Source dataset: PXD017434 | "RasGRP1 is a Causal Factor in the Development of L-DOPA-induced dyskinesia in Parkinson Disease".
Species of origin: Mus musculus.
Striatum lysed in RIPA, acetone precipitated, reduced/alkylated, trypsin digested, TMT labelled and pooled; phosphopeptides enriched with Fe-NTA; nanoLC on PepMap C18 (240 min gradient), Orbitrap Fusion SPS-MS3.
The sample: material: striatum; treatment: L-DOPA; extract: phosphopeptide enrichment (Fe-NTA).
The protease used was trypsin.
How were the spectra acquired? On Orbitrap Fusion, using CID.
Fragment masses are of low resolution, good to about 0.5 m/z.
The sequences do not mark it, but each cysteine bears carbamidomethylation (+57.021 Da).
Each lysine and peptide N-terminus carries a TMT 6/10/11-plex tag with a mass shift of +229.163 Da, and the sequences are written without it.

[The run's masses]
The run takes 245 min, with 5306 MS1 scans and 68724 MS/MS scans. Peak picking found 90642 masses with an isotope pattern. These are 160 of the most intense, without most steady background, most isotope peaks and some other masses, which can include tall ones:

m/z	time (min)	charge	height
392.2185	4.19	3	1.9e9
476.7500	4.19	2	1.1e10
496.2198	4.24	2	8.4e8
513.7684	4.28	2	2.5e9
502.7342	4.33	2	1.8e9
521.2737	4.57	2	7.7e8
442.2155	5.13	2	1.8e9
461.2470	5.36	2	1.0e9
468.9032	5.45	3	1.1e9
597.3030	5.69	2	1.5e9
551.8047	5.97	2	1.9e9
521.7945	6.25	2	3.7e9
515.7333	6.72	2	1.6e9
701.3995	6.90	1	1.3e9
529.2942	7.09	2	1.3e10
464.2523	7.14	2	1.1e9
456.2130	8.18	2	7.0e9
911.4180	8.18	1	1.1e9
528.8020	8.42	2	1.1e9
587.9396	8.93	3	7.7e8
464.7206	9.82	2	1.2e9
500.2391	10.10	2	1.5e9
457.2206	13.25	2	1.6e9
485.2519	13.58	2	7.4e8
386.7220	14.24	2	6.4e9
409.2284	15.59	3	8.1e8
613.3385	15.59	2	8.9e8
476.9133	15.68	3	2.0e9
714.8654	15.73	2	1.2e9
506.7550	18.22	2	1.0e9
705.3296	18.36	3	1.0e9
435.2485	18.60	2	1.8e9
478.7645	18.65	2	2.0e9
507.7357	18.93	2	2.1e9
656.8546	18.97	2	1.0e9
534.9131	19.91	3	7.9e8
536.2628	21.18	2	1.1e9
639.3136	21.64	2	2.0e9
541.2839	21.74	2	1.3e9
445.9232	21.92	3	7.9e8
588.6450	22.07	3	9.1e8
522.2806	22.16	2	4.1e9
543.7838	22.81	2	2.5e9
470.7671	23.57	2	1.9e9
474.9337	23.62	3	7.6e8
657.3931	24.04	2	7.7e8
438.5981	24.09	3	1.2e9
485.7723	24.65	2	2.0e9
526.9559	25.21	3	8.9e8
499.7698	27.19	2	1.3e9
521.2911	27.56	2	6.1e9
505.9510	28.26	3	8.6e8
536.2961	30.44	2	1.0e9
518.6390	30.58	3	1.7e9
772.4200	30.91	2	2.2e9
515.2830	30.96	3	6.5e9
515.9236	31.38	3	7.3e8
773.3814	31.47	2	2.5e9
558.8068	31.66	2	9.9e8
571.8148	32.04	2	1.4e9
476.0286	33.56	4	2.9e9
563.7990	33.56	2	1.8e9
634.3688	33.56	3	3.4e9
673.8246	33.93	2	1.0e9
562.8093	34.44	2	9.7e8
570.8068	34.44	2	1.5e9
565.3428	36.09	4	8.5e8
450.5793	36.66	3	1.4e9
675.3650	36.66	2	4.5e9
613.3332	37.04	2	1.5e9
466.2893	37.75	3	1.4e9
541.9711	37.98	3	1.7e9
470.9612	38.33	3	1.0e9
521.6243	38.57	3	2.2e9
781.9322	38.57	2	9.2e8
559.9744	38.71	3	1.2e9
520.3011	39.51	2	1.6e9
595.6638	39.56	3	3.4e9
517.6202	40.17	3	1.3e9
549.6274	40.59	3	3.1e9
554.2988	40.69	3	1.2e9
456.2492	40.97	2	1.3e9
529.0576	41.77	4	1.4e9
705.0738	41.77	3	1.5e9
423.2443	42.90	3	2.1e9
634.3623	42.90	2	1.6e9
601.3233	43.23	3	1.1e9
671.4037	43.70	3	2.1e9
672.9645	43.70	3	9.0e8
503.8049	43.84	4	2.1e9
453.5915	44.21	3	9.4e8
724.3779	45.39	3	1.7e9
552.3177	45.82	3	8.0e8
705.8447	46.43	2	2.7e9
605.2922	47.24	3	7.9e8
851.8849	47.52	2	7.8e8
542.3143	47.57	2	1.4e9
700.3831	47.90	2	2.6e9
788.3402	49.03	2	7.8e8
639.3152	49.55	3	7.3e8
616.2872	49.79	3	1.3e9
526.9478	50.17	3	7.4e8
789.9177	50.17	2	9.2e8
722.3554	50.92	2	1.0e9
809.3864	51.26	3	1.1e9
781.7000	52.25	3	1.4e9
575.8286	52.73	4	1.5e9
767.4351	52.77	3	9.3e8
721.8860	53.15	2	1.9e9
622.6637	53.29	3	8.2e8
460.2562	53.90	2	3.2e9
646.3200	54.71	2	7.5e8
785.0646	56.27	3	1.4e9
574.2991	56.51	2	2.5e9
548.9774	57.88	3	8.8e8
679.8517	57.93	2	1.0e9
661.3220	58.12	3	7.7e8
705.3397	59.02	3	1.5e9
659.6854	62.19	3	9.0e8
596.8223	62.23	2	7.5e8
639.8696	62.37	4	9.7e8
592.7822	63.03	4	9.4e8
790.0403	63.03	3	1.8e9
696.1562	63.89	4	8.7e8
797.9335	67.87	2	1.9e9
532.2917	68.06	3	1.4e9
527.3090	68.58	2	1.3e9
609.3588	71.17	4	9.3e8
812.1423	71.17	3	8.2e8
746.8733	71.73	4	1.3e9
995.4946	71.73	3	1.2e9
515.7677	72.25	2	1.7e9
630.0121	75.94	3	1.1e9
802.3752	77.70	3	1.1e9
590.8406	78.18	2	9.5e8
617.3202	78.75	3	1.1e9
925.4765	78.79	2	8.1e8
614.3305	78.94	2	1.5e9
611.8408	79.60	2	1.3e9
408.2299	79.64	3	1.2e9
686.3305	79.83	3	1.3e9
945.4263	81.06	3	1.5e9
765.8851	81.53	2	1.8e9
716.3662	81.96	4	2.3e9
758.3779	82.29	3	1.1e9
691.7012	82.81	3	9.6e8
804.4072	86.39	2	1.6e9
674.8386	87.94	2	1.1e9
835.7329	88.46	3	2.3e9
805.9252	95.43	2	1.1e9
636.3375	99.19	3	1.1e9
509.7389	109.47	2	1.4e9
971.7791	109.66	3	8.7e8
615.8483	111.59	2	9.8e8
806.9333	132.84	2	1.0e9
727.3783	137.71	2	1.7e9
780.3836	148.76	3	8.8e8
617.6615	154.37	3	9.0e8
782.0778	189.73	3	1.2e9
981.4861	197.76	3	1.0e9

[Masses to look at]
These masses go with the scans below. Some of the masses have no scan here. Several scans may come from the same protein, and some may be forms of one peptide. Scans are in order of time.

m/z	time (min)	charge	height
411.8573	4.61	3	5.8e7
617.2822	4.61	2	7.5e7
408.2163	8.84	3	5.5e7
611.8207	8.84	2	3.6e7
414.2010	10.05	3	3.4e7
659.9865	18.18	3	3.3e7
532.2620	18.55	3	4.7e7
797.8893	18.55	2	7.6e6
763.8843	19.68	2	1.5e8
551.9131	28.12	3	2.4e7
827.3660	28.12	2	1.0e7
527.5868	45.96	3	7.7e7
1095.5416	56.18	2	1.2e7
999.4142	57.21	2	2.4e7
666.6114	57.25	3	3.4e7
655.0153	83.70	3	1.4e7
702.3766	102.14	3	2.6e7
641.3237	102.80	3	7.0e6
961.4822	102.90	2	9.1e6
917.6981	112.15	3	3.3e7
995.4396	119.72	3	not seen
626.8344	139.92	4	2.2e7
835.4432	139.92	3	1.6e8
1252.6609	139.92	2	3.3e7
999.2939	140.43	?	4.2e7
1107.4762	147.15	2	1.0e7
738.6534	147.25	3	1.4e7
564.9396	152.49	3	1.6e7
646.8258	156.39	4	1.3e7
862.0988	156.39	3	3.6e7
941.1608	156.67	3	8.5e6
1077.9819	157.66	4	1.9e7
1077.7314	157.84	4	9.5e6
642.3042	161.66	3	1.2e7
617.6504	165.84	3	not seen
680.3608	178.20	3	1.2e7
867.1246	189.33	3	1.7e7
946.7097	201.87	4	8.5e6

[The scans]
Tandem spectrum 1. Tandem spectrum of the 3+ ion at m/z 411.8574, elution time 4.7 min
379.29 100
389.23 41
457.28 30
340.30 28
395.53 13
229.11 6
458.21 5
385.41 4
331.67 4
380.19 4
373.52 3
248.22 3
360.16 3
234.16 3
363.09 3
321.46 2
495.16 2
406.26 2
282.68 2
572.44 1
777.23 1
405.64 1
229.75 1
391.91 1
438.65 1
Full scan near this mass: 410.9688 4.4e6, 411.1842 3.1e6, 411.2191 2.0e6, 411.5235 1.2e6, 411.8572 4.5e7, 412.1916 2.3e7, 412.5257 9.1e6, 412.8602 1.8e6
Peak identities: y4 = 360.16, y5 +P = 457.28, b2^2 +QH = 248.22, b3^2 +S[Phospho] = 331.67, b4^2 +D = 389.23, y7-98^2 = 321.46, b4-98^2 = 340.30, parent-98^3 = 379.29, y5 13C = 458.21
First choice: QHS[Phospho]DPGGAR, 99%
Protein: Voltage-dependent calcium channel beta subunit-associated regulatory protein (Cbarp, Q66L44)

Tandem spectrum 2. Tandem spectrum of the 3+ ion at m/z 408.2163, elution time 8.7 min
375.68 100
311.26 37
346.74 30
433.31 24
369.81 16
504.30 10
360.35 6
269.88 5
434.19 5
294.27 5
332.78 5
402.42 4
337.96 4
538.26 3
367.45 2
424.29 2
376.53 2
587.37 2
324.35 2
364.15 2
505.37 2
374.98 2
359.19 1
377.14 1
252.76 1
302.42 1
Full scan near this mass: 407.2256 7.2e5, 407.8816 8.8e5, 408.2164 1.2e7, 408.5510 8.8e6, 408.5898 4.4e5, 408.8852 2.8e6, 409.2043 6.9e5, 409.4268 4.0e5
Peak identities: y2 +GK = 433.31, y3 +A = 504.30, b1 +H = 367.45, b3 +GN = 538.26, b3^2 = 269.88, b4^2 +T[Phospho] = 360.35, y4-98 = 587.37, y4-98^2 = 294.27, b4-98^2 = 311.26, b5-98^2 = 346.74, parent-98^3 = 375.68, parent-18^3 = 402.42, y2 13C = 434.19, y3 13C = 505.37
First choice: HGNT[Phospho]AGK, 99%
Protein: Copine-4 (Cpne4, Q8BLR2)

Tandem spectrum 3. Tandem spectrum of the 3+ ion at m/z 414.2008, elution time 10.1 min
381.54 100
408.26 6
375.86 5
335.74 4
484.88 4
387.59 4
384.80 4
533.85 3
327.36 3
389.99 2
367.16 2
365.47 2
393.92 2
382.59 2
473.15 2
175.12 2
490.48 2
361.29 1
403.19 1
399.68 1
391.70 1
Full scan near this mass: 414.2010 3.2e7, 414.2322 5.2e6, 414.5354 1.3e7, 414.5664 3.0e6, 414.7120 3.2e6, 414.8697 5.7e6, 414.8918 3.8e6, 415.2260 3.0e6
Peak identities: b7^2 = 533.85, b4-98^2 = 327.36, b7-98^2 = 484.88, parent-98^3 = 381.54
First choice: RT[Phospho]PSEADR, 60%; alternatively RTPS[Phospho]EADR, 30%
The fragments leave the site open.
Protein: Protein numb homolog (Numb, Q9QZS3)

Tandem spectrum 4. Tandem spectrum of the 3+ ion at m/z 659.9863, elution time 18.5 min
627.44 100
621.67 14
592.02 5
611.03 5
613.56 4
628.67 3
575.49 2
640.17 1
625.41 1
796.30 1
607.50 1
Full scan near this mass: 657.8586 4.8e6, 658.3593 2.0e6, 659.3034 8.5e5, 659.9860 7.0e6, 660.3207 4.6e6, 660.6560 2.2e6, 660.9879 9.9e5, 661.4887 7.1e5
Peak identities: y12^2 = 592.02
First choice: AGS[Phospho]RDAAQERPSGPGGR, 50%; alternatively AGSRDAAQERPS[Phospho]GPGGR, 10%
The fragments leave the site open.
Protein: MAP6 domain-containing protein 1 (Map6d1, Q14BB9), if the peptide is right

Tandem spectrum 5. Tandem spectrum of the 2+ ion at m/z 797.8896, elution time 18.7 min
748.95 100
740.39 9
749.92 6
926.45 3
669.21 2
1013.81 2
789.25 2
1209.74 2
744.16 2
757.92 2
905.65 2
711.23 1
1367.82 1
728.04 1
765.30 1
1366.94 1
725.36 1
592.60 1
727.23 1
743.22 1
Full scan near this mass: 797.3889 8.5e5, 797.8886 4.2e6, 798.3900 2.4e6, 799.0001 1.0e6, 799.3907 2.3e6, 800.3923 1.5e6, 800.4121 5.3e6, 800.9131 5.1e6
Peak identities: b8-98 = 1209.74, parent-98^2 = 748.95
First choice: RHS[Phospho]MQTEQIR, 85%; alternatively RHSMQT[Phospho]EQIR, 5%
The fragments leave the site open.
Protein: Ankyrin repeat domain 34A (Ankrd34a, B2RW11)

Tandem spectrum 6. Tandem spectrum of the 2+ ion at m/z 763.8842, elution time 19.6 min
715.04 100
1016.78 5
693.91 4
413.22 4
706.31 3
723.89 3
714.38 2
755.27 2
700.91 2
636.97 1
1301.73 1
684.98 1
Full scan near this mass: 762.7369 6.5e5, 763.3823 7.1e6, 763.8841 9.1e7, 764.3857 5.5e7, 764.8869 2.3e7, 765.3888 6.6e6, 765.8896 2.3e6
Peak identities: y6 = 1016.78, b2-98 = 413.22, parent-98^2 = 715.04
First choice: NS[Phospho]PEKEER, 60%
Protein: Protein EFR3 homolog B (Efr3b, Q6ZQ18), if the peptide is right

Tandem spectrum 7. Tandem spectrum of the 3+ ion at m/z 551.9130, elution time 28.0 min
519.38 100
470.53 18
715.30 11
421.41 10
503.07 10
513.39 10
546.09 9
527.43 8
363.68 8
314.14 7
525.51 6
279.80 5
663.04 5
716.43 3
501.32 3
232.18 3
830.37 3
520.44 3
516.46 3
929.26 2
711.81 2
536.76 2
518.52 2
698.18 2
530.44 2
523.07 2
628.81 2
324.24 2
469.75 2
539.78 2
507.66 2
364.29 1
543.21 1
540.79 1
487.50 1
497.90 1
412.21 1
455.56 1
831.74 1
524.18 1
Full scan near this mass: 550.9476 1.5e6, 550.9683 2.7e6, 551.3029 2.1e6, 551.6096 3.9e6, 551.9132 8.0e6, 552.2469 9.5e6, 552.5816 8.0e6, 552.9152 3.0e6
Peak identities: y2 +GR = 232.18, y6 = 715.30, y7 +D = 830.37, y8 +V = 929.26, b3^2 +RGD = 279.80, b6^2 +S[Phospho]VD = 470.53, b10^2 = 711.81, b4-98^2 = 314.14, b5-98^2 = 363.68, b6-98^2 = 421.41, b7-98^2 = 501.32, b10-98^2 = 663.04, parent-98^3 = 519.38, parent-18^3 = 546.09, y6 13C = 716.43
First choice: RGDS[Phospho]VDCPPEGR, 99%
Protein: Voltage-dependent calcium channel beta subunit-associated regulatory protein (Cbarp, Q66L44)

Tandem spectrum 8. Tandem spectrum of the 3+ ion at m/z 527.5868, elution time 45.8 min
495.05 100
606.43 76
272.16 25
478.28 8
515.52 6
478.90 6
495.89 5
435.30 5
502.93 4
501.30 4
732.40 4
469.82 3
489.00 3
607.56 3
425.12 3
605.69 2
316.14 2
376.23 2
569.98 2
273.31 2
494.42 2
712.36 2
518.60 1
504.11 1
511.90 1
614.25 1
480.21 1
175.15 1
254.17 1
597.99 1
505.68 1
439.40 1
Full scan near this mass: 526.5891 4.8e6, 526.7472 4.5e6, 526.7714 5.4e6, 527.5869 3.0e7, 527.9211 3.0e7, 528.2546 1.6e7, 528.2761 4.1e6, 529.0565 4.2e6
Peak identities: y2 +PR = 272.16, y6^2 = 425.12, b5 = 732.40, b6^2 +H = 435.30, b7^2 +C = 515.52, b9-98^2 = 606.43, parent-98^3 = 495.05
First choice: SSQSLHCLS[Phospho]PR, 99%
Protein: Copine-6 (Cpne6, Q9Z140)

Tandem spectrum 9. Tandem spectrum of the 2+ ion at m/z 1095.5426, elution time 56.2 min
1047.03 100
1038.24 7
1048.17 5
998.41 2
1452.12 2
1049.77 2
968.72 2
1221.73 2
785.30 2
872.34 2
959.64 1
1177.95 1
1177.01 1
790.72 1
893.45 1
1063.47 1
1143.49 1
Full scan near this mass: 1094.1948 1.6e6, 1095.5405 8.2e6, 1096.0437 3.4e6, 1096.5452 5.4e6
Peak identities: b5-98 = 785.30, b6-98 = 872.34, parent-98^2 = 1047.03
First choice: VES[Phospho]EESGDEEGKK, 65%; alternatively VESEES[Phospho]GDEEGKK, 25%
The fragments leave the site open.
Protein: Protein phosphatase 1 regulatory subunit 7 (Ppp1r7, Q3UM45)

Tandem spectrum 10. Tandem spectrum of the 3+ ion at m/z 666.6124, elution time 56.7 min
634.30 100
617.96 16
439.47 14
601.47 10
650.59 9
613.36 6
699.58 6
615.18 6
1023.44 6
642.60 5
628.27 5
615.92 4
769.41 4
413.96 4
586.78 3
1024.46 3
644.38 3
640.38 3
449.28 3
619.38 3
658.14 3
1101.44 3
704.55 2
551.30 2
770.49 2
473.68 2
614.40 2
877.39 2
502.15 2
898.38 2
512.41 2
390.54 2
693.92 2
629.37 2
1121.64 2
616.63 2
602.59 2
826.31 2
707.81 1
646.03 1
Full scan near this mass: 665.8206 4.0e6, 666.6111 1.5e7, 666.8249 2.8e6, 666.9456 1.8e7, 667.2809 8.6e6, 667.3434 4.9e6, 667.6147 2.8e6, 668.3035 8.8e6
Peak identities: y5 = 613.36, y7 +PS[Phospho] = 877.39, y7^2 = 439.47, y9 +GS[Phospho] = 1101.44, y9^2 = 551.30, y10^2 +A = 586.78, y11^2 +G = 615.18, y13^2 +PA = 699.58, b4 = 601.47, b6 +PA = 769.41, b8^2 +GA = 449.28, b10 +GS[Phospho] = 1121.64, y8-98^2 = 473.68, b10-98 = 1023.44, b12-98^2 = 644.38, y13-98^2 or y12^2 = 650.59, parent-98^3 = 634.30, b4 13C = 602.59, y5 13C = 614.40, b6 13C = 770.49, b10-98 13C = 1024.46
First choice: GGQEPAGAGS[Phospho]PS[Phospho]PPEDR, 99%
Protein: Protocadherin 1 (Pcdh1, F7BJK1)

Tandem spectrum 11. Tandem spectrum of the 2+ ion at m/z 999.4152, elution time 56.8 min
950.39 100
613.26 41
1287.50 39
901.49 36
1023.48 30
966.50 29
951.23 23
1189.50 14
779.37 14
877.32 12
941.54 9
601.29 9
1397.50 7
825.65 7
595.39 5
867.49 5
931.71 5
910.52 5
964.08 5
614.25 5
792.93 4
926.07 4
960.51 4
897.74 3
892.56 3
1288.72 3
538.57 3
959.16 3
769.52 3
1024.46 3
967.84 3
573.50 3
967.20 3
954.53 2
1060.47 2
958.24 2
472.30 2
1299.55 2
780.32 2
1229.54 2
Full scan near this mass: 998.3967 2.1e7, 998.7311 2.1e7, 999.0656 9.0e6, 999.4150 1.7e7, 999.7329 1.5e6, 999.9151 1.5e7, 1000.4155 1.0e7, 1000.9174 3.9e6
Same neutral mass as scan 10, in a different charge state and at about the same time. Recurring here: that scan's b4, b6, y5 and y7.
Peak identities: y5 = 613.26, y6 +S[Phospho] = 780.32, y7 +P = 877.32, y11 = 1229.54, y13 +PA = 1397.50, b3 +GGQ = 472.30, b4 +E = 601.29, b6 +PA = 769.52, b9 +GAG = 954.53, y5-18 = 595.39, y7-98 = 779.37, y13-98 = 1299.55, b10-98 = 1023.48, b12-98 = 1287.50, parent-98^2 = 950.39, y5 13C = 614.25, b10-98 13C = 1024.46
First choice: GGQEPAGAGS[Phospho]PS[Phospho]PPEDR, 99%
Protein: Protocadherin 1 (Pcdh1, F7BJK1)

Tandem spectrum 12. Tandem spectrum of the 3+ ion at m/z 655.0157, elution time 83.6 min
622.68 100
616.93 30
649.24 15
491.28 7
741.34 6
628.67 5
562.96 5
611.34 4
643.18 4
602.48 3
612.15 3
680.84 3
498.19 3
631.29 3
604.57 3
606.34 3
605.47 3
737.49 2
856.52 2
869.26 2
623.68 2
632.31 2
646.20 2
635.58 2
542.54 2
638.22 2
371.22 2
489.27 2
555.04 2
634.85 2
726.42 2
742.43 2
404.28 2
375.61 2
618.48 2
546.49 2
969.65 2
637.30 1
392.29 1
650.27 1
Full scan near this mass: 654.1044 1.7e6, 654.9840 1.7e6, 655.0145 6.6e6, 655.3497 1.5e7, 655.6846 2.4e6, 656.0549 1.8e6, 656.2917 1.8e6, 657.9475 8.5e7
Peak identities: y4 = 491.28, y5 +I = 604.57, y6 +H = 741.34, y7 +D = 856.52, b9-98^2 = 562.96, b10-98^2 = 631.29, parent-98^3 = 622.68, y6 13C = 742.43
First choice: RGS[Phospho]GTLLLDHISQTR, 60%; alternatively RGSGT[Phospho]LLLDHISQTR, 35%
The fragments leave the site open.
Protein: Ankyrin repeat domain 34A (Ankrd34a, B2RW11)

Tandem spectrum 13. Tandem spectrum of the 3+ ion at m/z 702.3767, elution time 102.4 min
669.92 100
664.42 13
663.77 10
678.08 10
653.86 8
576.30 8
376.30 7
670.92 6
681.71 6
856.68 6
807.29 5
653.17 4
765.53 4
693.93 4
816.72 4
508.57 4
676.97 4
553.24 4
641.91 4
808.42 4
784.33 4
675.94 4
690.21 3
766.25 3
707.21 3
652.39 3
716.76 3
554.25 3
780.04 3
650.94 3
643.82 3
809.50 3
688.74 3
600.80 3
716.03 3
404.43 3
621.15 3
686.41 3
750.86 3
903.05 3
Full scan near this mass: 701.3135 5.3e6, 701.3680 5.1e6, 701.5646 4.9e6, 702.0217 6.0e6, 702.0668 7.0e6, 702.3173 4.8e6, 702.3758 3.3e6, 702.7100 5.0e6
Peak identities: y1 +K = 376.30, y3 +SL = 576.30, y12^2 = 784.33, b7 = 807.29, y4-18 = 686.41, y9-98^2 = 600.80, b12-98^2 = 652.39, parent-98^3 = 669.92
First choice: HGGGGIVANLS[Phospho]EQSLK, 90%; alternatively HGGGGIVANLSEQS[Phospho]LK, 5%
The fragments leave the site open.
Protein: Protein phosphatase 1 regulatory subunit 7 (Ppp1r7, Q3UM45)

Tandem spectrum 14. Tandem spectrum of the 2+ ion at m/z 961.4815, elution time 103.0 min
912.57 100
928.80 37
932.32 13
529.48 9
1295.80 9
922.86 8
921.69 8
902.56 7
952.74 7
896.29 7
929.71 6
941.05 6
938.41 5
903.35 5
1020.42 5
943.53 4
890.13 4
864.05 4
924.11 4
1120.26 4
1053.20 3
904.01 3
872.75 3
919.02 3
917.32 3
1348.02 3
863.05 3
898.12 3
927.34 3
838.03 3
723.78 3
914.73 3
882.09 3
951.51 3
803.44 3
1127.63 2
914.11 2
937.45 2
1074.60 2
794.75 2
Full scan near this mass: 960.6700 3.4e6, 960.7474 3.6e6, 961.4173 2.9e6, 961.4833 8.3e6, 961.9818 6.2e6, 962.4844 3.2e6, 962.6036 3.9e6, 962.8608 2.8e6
Peak identities: y5 = 529.48, y10 = 1020.42, b6 = 902.56, b9 +PGA = 1127.63, y10-98 = 922.86, b11-98 = 1295.80, parent-98^2 = 912.57
First choice: QSQESLPGAVS[Phospho]PLSGR, 60%
Protein: Ankyrin repeat domain 34A (Ankrd34a, B2RW11), if the peptide is right

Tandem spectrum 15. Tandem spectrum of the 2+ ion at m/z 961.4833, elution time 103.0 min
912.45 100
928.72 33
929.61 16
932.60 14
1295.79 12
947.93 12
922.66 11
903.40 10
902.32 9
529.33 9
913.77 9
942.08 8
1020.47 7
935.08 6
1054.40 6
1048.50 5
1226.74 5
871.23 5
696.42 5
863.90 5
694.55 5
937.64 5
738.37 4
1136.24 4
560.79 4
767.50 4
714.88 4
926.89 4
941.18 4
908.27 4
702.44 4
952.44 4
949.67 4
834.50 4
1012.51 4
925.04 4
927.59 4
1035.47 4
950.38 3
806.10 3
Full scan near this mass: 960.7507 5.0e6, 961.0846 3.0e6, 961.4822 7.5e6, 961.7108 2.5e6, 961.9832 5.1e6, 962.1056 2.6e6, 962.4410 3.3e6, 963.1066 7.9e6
Peak identities: y5 = 529.33, y6 +S[Phospho] = 696.42, y10 = 1020.47, b4 = 702.44, b6 +SL = 902.32, b10 = 1226.74, y10-98 = 922.66, y11-98 = 1035.47, b11-98 = 1295.79, parent-98^2 = 912.45
First choice: QSQESLPGAVS[Phospho]PLSGR, 90%
Protein: Ankyrin repeat domain 34A (Ankrd34a, B2RW11)

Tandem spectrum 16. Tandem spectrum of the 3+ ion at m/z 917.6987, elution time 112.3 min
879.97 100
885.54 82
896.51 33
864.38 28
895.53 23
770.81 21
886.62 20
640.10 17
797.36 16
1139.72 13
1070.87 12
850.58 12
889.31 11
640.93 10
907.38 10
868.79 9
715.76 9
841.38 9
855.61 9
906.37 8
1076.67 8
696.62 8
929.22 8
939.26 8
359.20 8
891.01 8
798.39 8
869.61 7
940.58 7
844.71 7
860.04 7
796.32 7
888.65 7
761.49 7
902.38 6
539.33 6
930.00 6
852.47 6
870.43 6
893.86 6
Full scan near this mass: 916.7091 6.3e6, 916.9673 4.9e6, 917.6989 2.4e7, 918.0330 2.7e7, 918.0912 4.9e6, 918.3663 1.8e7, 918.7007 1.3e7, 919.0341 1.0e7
Peak identities: y8 = 895.53, b6 = 939.26, b7 +H = 1076.67, b9^2 +SD = 640.10, b13^2 = 929.22, y8-98 = 797.36, b5-18 = 864.38, b11-18^2 = 761.49
First choice: ECSEFGHSDTCWMPGQSS[Phospho]PSR, 60%; alternatively ECSEFGHSDTCWMPGQSSPS[Phospho]R, 15%; alternatively ECSEFGHSDTCWMPGQS[Phospho]SPSR, 15%
The fragments leave the site open.
Protein: Protocadherin 1 (Pcdh1, F7BJK1)

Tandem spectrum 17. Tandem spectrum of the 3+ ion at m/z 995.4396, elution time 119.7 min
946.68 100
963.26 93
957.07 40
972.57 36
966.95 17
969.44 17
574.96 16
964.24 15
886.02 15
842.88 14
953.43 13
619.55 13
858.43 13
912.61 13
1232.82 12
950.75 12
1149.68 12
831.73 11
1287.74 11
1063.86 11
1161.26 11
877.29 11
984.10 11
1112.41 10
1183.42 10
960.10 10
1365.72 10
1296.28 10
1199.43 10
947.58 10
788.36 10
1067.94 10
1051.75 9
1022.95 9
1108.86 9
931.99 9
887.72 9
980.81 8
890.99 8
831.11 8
Peak identities: y8 = 1051.75, y9^2 +P = 574.96, y16^2 = 957.07, b8 = 1199.43, b12^2 = 831.73, b15^2 +SSP = 966.95, b7-98 = 972.57, b16-98^2 = 953.43
First choice: ETCS[Phospho]PVSEGEEFSSPATNTCGAK with an M+1 precursor, 60%; alternatively ET[Phospho]CSPVSEGEEFSSPATNTCGAK with an M+1 precursor, 5%; alternatively ETCSPVS[Phospho]EGEEFSSPATNTCGAK with an M+1 precursor, 5%
The fragments leave the site open.
Protein: Solute carrier family 7 member 14 (Slc7a14, Q8BXR1), if the peptide is right

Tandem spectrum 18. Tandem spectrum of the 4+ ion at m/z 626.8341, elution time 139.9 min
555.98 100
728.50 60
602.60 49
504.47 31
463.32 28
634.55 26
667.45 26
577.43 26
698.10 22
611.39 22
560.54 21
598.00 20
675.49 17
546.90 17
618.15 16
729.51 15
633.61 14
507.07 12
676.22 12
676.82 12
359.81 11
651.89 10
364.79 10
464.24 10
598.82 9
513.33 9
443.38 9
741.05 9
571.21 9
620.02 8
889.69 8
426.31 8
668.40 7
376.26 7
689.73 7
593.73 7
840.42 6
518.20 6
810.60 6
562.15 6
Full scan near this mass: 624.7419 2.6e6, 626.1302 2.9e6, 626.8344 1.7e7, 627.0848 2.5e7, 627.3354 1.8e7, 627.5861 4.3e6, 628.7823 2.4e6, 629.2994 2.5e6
Peak identities: y1 +K = 376.26, y2 +S = 463.32, y5^2 +PSA = 359.81, y6^2 +S[Phospho] = 443.38, y8^2 +PQ = 555.98, y9^2 +Q = 620.02, y10^2 +L = 676.22, b3 +SNS = 518.20, b5 +PL = 728.50, b9^2 = 577.43, b11^2 +LQ = 698.10, b13^2 +PQ = 810.60, parent-98^4 = 602.60, y2 13C = 464.24, b5 13C = 729.51
First choice: SNSPLPSIQLQPQS[Phospho]PSASK, 90%; alternatively SNSPLPSIQLQPQSPS[Phospho]ASK, 5%
The fragments leave the site open.
Protein: Protocadherin 1 (Pcdh1, F7BJK1)

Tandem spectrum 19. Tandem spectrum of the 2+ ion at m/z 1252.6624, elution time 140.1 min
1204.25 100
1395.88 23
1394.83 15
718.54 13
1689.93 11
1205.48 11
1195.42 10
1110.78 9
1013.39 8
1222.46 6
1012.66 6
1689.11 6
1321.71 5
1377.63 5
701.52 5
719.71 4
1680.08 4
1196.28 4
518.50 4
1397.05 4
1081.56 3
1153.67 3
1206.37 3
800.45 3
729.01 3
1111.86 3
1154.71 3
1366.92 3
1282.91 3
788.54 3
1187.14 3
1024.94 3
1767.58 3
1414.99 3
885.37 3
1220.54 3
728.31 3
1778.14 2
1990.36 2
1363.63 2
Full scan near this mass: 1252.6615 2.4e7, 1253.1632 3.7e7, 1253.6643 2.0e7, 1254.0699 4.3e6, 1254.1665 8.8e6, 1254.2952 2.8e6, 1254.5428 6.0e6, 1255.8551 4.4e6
Peak identities: y5 = 718.54, y6 +S[Phospho] = 885.37, y7 +Q = 1013.39, y8 +P = 1110.78, y13 = 1680.08, b3 +SNS = 518.50, b5 +PL = 728.31, b9 = 1153.67, b11 +LQ = 1394.83, y5-17 = 701.52, y8-98 = 1012.66, y9-18 = 1220.54, b14-98 = 1689.11, a11 = 1366.92, y5 13C = 719.71, y8 13C = 1111.86, b9 13C = 1154.71
First choice: SNSPLPSIQLQPQS[Phospho]PSASK, 85%
Protein: Protocadherin 1 (Pcdh1, F7BJK1)

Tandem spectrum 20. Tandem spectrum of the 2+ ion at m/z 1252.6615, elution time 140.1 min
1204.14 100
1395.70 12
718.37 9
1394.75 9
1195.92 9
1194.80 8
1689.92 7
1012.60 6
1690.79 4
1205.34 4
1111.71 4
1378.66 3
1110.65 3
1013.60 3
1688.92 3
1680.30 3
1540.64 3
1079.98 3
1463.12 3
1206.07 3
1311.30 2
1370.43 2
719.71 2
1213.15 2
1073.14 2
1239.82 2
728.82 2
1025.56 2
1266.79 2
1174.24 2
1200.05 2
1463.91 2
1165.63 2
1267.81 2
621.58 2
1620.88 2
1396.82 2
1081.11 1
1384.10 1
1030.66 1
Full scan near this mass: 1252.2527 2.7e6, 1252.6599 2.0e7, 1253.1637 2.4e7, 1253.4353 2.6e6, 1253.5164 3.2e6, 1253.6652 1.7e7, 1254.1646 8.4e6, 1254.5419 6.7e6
Same precursor as scan 19 and at about the same time. The peaks in common include that scan's b11, y5 and y8.
Peak identities: y4 = 621.58, y5 +P = 718.37, y8 +PQS[Phospho] = 1110.65, b8 = 1025.56, b10 +QL = 1266.79, b11 +Q = 1394.75, y8-98 = 1012.60, b14-98 = 1688.92, parent-98^2 = 1204.14, b10 13C = 1267.81
First choice: SNSPLPSIQLQPQS[Phospho]PSASK, 85%
Protein: Protocadherin 1 (Pcdh1, F7BJK1)

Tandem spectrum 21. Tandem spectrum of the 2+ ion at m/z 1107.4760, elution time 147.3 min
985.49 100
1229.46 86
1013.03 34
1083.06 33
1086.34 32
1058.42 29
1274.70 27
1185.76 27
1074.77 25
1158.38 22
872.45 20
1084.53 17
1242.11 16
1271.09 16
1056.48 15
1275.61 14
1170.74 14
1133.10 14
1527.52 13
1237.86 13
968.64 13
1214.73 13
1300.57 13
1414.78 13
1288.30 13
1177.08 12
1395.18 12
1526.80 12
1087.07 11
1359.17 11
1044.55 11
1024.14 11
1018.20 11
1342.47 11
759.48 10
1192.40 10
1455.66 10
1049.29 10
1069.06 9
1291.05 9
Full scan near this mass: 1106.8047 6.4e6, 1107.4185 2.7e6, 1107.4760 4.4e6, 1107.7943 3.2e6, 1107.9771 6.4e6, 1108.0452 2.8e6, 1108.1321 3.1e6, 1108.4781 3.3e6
Peak identities: y8 = 1044.55, y9 +N = 1158.38, y10 +A = 1229.46, y11 +I = 1342.47, y12 +L = 1455.66, y13 +A = 1526.80, b5 = 759.48, b6 +L = 872.45, b7 +I = 985.49, b8 +A = 1056.48, b9 +N = 1170.74, b11 +DE = 1414.78, b7-17 = 968.64, parent-98^2 = 1058.42
First choice: QNSEALIANDELDCS[Phospho]PE, 99%
Protein: Solute carrier family 7 member 14 (Slc7a14, Q8BXR1)

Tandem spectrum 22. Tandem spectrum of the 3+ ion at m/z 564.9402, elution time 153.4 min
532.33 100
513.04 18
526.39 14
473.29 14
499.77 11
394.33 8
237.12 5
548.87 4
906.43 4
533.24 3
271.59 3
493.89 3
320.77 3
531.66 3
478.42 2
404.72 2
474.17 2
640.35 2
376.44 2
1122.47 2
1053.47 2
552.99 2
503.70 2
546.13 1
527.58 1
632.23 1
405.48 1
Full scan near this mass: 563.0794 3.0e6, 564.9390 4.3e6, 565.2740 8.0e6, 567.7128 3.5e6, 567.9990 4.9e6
Peak identities: -
First choice: unidentified

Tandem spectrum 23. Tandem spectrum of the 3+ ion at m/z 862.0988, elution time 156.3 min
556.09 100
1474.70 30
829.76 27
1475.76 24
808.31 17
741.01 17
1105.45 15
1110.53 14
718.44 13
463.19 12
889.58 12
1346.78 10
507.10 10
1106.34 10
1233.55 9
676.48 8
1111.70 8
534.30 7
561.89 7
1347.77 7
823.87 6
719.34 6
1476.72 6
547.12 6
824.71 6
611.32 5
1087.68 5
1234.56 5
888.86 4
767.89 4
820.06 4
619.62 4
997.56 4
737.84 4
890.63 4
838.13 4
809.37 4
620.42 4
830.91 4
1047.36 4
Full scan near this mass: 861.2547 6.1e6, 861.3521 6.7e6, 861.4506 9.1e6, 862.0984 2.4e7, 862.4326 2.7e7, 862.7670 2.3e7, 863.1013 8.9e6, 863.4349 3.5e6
Relative to scan 19, the neutral mass is about 79.96 Da heavier. The peaks in common include scan 19's y5 and y8. Shifted by that mass: scan 19's b5 to 808.31, b9 to 1233.55, b11 to 1474.70.
Peak identities: y2 +SK = 463.19, y3 +A = 534.30, y5 +PS = 718.44, y8 +PQS[Phospho] = 1110.53, y8^2 = 556.09, y9^2 +Q = 619.62, y10^2 +L = 676.48, y14^2 = 888.86, b5 = 808.31, b9 = 1233.55, b10 +L = 1346.78, b11 +Q = 1474.70, y7^2 or y8-98^2 = 507.10, b8 or b18^2 = 1105.45, parent-98^3 = 829.76, y5 13C = 719.34, b5 13C = 809.37, y8 13C = 1111.70, b9 13C = 1234.56, b10 13C = 1347.77, b11 13C = 1475.76
First choice: SNS[Phospho]PLPSIQLQPQS[Phospho]PSASK, 85%; alternatively S[Phospho]NSPLPSIQLQPQS[Phospho]PSASK, 10%
The fragments leave the site open.
Protein: Protocadherin 1 (Pcdh1, F7BJK1)

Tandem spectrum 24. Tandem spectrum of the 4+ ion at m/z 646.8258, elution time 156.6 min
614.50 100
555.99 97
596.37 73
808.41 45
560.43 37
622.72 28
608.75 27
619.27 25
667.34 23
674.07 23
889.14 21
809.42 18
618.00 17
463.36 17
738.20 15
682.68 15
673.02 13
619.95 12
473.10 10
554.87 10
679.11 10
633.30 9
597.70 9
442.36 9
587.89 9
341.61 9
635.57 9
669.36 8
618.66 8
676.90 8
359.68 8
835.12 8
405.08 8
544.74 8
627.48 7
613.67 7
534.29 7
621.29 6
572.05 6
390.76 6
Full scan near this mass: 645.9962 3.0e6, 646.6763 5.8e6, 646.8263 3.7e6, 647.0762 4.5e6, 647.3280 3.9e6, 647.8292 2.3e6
The same neutral mass as scan 23, in a different charge state and at about the same time. Recurring here: scan 23's b5, y2, y3, y8^2, y9^2 and y14^2.
Peak identities: y2 +SK = 463.36, y3 +A = 534.29, y4 +S = 621.29, y5^2 +P = 359.68, y8^2 +PQS[Phospho] = 555.99, y9^2 +Q = 619.95, y14^2 = 889.14, b5 = 808.41, b10^2 = 674.07, b11^2 +Q = 738.20, y10-98^2 = 627.48, a4 or y10-18^2 = 667.34, parent-98^4 = 622.72, b5 13C = 809.42
First choice: SNS[Phospho]PLPSIQLQPQS[Phospho]PSASK, 85%; alternatively S[Phospho]NSPLPSIQLQPQS[Phospho]PSASK, 10%
The fragments leave the site open.
Protein: Protocadherin 1 (Pcdh1, F7BJK1)

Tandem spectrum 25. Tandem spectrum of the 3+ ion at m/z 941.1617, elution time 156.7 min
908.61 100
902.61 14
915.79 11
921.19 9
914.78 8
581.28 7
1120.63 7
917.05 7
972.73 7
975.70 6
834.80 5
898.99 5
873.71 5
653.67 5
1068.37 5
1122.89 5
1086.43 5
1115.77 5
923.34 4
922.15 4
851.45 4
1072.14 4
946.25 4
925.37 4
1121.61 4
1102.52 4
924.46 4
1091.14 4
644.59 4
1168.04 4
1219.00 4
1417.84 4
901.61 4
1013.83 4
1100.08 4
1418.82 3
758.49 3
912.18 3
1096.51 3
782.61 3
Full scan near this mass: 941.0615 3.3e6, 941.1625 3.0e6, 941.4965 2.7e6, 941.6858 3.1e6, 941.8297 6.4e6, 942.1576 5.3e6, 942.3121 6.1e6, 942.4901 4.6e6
Peak identities: y5 = 581.28, y15^2 = 758.49, y16^2 +W = 851.45, y15-98 = 1417.84, b13-18^2 = 921.19, b17-98^2 = 1072.14, parent-98^3 = 908.61
First choice: SKPYVSWPSSGGS[Phospho]EPGVPVPLR, 50%; alternatively SKPYVSWPSS[Phospho]GGSEPGVPVPLR, 25%; alternatively SKPYVSWPS[Phospho]SGGSEPGVPVPLR, 15%
The fragments leave the site open.
Protein: Serine/threonine-protein kinase MRCK beta (Cdc42bpb, Q7TT50)

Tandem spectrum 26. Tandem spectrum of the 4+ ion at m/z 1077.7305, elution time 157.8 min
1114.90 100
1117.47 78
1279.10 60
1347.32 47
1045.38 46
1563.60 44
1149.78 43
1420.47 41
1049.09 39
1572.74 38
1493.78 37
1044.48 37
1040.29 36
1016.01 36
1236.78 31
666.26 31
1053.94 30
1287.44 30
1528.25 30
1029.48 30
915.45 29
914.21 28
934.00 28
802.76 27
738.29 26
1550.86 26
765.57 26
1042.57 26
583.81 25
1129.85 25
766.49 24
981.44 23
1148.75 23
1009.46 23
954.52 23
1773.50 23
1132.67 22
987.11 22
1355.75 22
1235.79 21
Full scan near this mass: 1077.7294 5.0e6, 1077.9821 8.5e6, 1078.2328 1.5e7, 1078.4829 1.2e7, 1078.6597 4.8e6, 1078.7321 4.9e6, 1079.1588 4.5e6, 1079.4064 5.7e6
Peak identities: y5 = 765.57, y9 = 1148.75, y10 +S = 1235.79, b8 = 1117.47, b9^2 +K = 738.29, b10^2 +E = 802.76, b15^2 = 1114.90, b19^2 = 1355.75, b20^2 +E = 1420.47, b21^2 +F = 1493.78, b14-98^2 = 1016.01, b22-18^2 = 1528.25
First choice: EGILADCEKETCS[Phospho]PVS[Phospho]EGEEFSSPATNTCGAK, 25%; alternatively EGILADCEKETCS[Phospho]PVSEGEEFSS[Phospho]PATNTCGAK, 15%; alternatively EGILADCEKET[Phospho]CS[Phospho]PVSEGEEFSSPATNTCGAK, 10%; alternatively EGILADCEKETCSPVSEGEEFS[Phospho]S[Phospho]PATNTCGAK, 5%
The fragments leave the site open.
Protein: Solute carrier family 7 member 14 (Slc7a14, Q8BXR1), if the peptide is right

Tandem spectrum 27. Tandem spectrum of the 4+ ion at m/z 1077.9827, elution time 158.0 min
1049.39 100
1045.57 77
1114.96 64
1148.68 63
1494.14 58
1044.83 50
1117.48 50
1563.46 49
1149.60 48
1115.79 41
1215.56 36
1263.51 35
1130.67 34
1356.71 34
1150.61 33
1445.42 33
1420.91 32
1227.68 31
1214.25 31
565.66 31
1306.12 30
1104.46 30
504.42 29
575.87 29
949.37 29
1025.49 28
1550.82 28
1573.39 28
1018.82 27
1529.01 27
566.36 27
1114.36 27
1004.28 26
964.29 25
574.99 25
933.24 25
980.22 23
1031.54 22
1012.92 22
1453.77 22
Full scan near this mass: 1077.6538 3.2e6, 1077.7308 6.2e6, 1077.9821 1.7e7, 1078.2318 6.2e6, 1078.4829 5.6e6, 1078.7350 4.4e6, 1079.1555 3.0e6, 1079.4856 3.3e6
Peak identities: -
First choice: unidentified

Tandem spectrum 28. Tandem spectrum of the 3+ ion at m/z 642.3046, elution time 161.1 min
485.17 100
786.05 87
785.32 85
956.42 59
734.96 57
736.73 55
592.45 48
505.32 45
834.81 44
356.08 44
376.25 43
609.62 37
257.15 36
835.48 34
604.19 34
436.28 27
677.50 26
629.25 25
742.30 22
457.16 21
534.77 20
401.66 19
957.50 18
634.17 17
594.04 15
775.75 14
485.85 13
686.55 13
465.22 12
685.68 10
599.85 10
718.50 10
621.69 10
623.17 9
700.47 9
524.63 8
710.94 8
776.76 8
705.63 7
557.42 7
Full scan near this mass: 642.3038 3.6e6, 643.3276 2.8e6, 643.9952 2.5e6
Peak identities: -
First choice: no peptide assigned

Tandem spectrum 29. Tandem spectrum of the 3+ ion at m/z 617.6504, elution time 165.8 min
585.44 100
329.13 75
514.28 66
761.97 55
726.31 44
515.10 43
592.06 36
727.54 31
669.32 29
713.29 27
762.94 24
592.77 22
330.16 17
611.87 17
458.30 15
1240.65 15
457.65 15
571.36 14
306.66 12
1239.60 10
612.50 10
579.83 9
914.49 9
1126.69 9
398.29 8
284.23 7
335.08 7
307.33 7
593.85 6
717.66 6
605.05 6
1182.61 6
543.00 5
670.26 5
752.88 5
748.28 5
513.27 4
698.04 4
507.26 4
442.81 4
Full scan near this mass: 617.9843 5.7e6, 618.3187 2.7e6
Peak identities: y3 +PGR = 329.13, y4 +E = 458.30, y6 +PG = 612.50, y6^2 = 306.66, y7 +G = 669.32, y7^2 = 335.08, y8 +G = 726.31, b3 +LLG = 513.27, b5 +GF = 717.66, b9 = 1182.61, b9^2 = 592.06, b10 +G = 1239.60, b13^2 +PGE = 761.97, y12-98^2 = 592.77, y13-98 = 1240.65, b7-98 = 914.49, b8-98^2 = 514.28, b9-98^2 = 543.00, b10-98^2 = 571.36, b13-98^2 = 713.29, b13-18^2 = 752.88, parent-98^3 = 585.44, y7 13C = 670.26
First choice: LLGGFQS[Phospho]LGGPGEPGR, 99%
Protein: Ankyrin repeat domain 34A (Ankrd34a, B2RW11)

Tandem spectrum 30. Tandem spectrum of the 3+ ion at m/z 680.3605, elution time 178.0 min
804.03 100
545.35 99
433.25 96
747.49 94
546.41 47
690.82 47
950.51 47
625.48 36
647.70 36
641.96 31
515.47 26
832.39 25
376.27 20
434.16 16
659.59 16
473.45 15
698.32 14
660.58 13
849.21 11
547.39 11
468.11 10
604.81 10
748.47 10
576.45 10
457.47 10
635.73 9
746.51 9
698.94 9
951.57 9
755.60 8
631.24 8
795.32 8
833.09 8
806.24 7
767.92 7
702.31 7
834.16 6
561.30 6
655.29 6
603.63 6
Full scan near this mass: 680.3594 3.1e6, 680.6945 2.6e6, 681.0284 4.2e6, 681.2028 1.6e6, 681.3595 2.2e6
Peak identities: y1 +K = 376.27, y2 +G = 433.25, y4 +LI = 659.59, y9^2 = 603.63, b2 +NL = 457.47, b9^2 = 625.48, b10^2 +M = 690.82, b11^2 +L = 747.49, b12^2 +I = 804.03, b13^2 +G = 832.39, b9-98^2 = 576.45, b10-98^2 = 641.96, b11-98^2 = 698.32, parent-98^3 = 647.70, y2 13C = 434.16
First choice: NLPS[Phospho]LGDNEMLIGK, 90%
Protein: Solute carrier family 7 member 14 (Slc7a14, Q8BXR1)

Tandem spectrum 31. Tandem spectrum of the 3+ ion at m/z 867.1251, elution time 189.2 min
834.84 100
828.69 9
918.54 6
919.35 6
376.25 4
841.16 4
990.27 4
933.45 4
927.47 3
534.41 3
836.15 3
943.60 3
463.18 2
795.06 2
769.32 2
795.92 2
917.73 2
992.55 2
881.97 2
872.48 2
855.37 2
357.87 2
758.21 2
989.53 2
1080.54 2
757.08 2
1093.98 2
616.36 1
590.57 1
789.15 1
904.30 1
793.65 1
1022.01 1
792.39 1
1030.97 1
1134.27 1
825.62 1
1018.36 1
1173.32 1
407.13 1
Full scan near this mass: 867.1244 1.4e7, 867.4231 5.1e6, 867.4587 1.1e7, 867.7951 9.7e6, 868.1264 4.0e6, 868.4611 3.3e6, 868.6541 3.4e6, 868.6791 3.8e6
Peak identities: y1 +K = 376.25, y5 = 927.47, y14^2 = 992.55, y14-98^2 = 943.60, parent-98^3 = 834.84
First choice: LCLPYIPQLTDEDRLS[Phospho]K, 85%; alternatively LCLPYIPQLT[Phospho]DEDRLSK, 10%
The fragments leave the site open.
Protein: Protein EFR3 homolog B (Efr3b, Q6ZQ18)

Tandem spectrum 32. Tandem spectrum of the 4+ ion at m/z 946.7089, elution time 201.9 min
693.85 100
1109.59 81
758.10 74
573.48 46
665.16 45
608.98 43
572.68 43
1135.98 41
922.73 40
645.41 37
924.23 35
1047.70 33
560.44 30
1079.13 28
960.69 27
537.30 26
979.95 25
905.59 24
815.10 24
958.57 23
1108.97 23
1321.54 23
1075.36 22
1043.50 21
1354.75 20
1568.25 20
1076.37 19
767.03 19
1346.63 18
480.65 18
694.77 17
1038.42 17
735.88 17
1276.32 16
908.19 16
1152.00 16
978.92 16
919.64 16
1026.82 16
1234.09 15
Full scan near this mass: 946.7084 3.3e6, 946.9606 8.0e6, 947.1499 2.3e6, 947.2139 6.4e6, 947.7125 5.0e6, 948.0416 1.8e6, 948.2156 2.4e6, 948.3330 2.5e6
Peak identities: y3 +PSK = 560.44, y6^2 +QDR = 480.65, y7^2 +N = 537.30, y8^2 +A = 572.68, y10^2 +LA = 665.16, y11^2 +G = 693.85, y12^2 +E = 758.10, y16^2 = 978.92, y17^2 +E = 1043.50, y18^2 +M = 1108.97, b4 = 645.41, b17^2 = 1079.13, b18^2 +L = 1135.98, y15-18^2 = 919.64, b7-98 = 958.57, b7-18 = 1038.42, b21-18^2 = 1276.32
First choice: ASQEPFS[Phospho]PAEDVMETDLLEGLAANQDRPSK, 85%
Protein: TP53-binding protein 1 (Tp53bp1, P70399)

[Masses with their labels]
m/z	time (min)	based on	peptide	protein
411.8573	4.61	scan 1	QHS[Phospho]DPGGAR	Cbarp
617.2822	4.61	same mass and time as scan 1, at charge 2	QHS[Phospho]DPGGAR	Cbarp
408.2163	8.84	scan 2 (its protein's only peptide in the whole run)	HGNT[Phospho]AGK	Cpne4 (rests on one peptide)
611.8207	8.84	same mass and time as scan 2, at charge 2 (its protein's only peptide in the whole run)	HGNT[Phospho]AGK	Cpne4 (rests on one peptide)
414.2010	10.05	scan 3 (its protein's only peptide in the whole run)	RT[Phospho]PSEADR (site uncertain)	Numb (rests on one peptide)
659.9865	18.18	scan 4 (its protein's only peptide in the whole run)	AGS[Phospho]RDAAQERPSGPGGR (only a guess)	Map6d1, if the peptide is right (rests on one peptide)
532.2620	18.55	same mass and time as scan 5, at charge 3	RHS[Phospho]MQTEQIR (site uncertain)	Ankrd34a
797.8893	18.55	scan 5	RHS[Phospho]MQTEQIR (site uncertain)	Ankrd34a
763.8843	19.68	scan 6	NS[Phospho]PEKEER (uncertain)	Efr3b, if the peptide is right
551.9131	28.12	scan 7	RGDS[Phospho]VDCPPEGR	Cbarp
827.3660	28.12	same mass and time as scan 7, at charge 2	RGDS[Phospho]VDCPPEGR	Cbarp
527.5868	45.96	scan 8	SSQSLHCLS[Phospho]PR	Cpne6
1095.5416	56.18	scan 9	VES[Phospho]EESGDEEGKK (site uncertain)	Ppp1r7
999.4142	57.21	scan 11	GGQEPAGAGS[Phospho]PS[Phospho]PPEDR	Pcdh1
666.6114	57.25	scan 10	GGQEPAGAGS[Phospho]PS[Phospho]PPEDR	Pcdh1
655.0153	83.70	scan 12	RGS[Phospho]GTLLLDHISQTR (site uncertain)	Ankrd34a
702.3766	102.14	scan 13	HGGGGIVANLS[Phospho]EQSLK (site uncertain)	Ppp1r7
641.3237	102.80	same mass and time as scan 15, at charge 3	QSQESLPGAVS[Phospho]PLSGR	Ankrd34a
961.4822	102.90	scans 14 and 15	QSQESLPGAVS[Phospho]PLSGR	Ankrd34a
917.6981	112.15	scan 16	ECSEFGHSDTCWMPGQSS[Phospho]PSR (site uncertain)	Pcdh1
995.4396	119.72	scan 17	ETCS[Phospho]PVSEGEEFSSPATNTCGAK with an M+1 precursor (uncertain)	Slc7a14, if the peptide is right
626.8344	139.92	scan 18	SNSPLPSIQLQPQS[Phospho]PSASK (site uncertain)	Pcdh1
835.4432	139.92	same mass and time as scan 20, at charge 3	SNSPLPSIQLQPQS[Phospho]PSASK	Pcdh1
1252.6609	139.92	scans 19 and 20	SNSPLPSIQLQPQS[Phospho]PSASK	Pcdh1
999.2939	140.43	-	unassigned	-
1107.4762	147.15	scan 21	QNSEALIANDELDCS[Phospho]PE	Slc7a14
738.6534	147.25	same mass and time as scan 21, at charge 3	QNSEALIANDELDCS[Phospho]PE	Slc7a14
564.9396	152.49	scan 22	unassigned	-
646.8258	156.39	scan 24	SNS[Phospho]PLPSIQLQPQS[Phospho]PSASK (site uncertain)	Pcdh1
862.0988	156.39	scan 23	SNS[Phospho]PLPSIQLQPQS[Phospho]PSASK (site uncertain)	Pcdh1
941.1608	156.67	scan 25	SKPYVSWPSSGGS[Phospho]EPGVPVPLR (site uncertain)	Cdc42bpb
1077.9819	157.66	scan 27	unassigned	-
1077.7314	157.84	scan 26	EGILADCEKETCS[Phospho]PVS[Phospho]EGEEFSSPATNTCGAK (only a guess)	Slc7a14, if the peptide is right
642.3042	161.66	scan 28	unassigned	-
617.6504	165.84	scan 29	LLGGFQS[Phospho]LGGPGEPGR	Ankrd34a
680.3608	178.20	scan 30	NLPS[Phospho]LGDNEMLIGK	Slc7a14
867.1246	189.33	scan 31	LCLPYIPQLTDEDRLS[Phospho]K (site uncertain)	Efr3b
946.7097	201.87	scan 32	ASQEPFS[Phospho]PAEDVMETDLLEGLAANQDRPSK	Tp53bp1

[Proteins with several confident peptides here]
- Scans 1 and 7: 2 peptides of Voltage-dependent calcium channel beta subunit-associated regulatory protein (Cbarp, Q66L44). These scans cover residues 582-590 and 607-618 of its 698 residues.
- Scans 5, 12, 15 and 29: 4 peptides of Ankyrin repeat domain 34A (Ankrd34a, B2RW11). These scans cover residues 381-396, 406-420 and 470-495 of its 495 residues. Scan 14 may belong here too.
- Scans 9 and 13: 2 peptides of Protein phosphatase 1 regulatory subunit 7 (Ppp1r7, Q3UM45). These scans cover residues 22-50 of its 361 residues.
- Scans 10, 11, 16, 18, 19, 20, 23 and 24: 3 peptides of Protocadherin 1 (Pcdh1, F7BJK1). These scans cover residues 810-828, 962-982 and 1001-1017 of its 1077 residues.
- Scans 21 and 30: 2 peptides of Solute carrier family 7 member 14 (Slc7a14, Q8BXR1). These scans cover residues 485-498 and 755-771 of its 771 residues. Scans 17 and 26 may belong here too.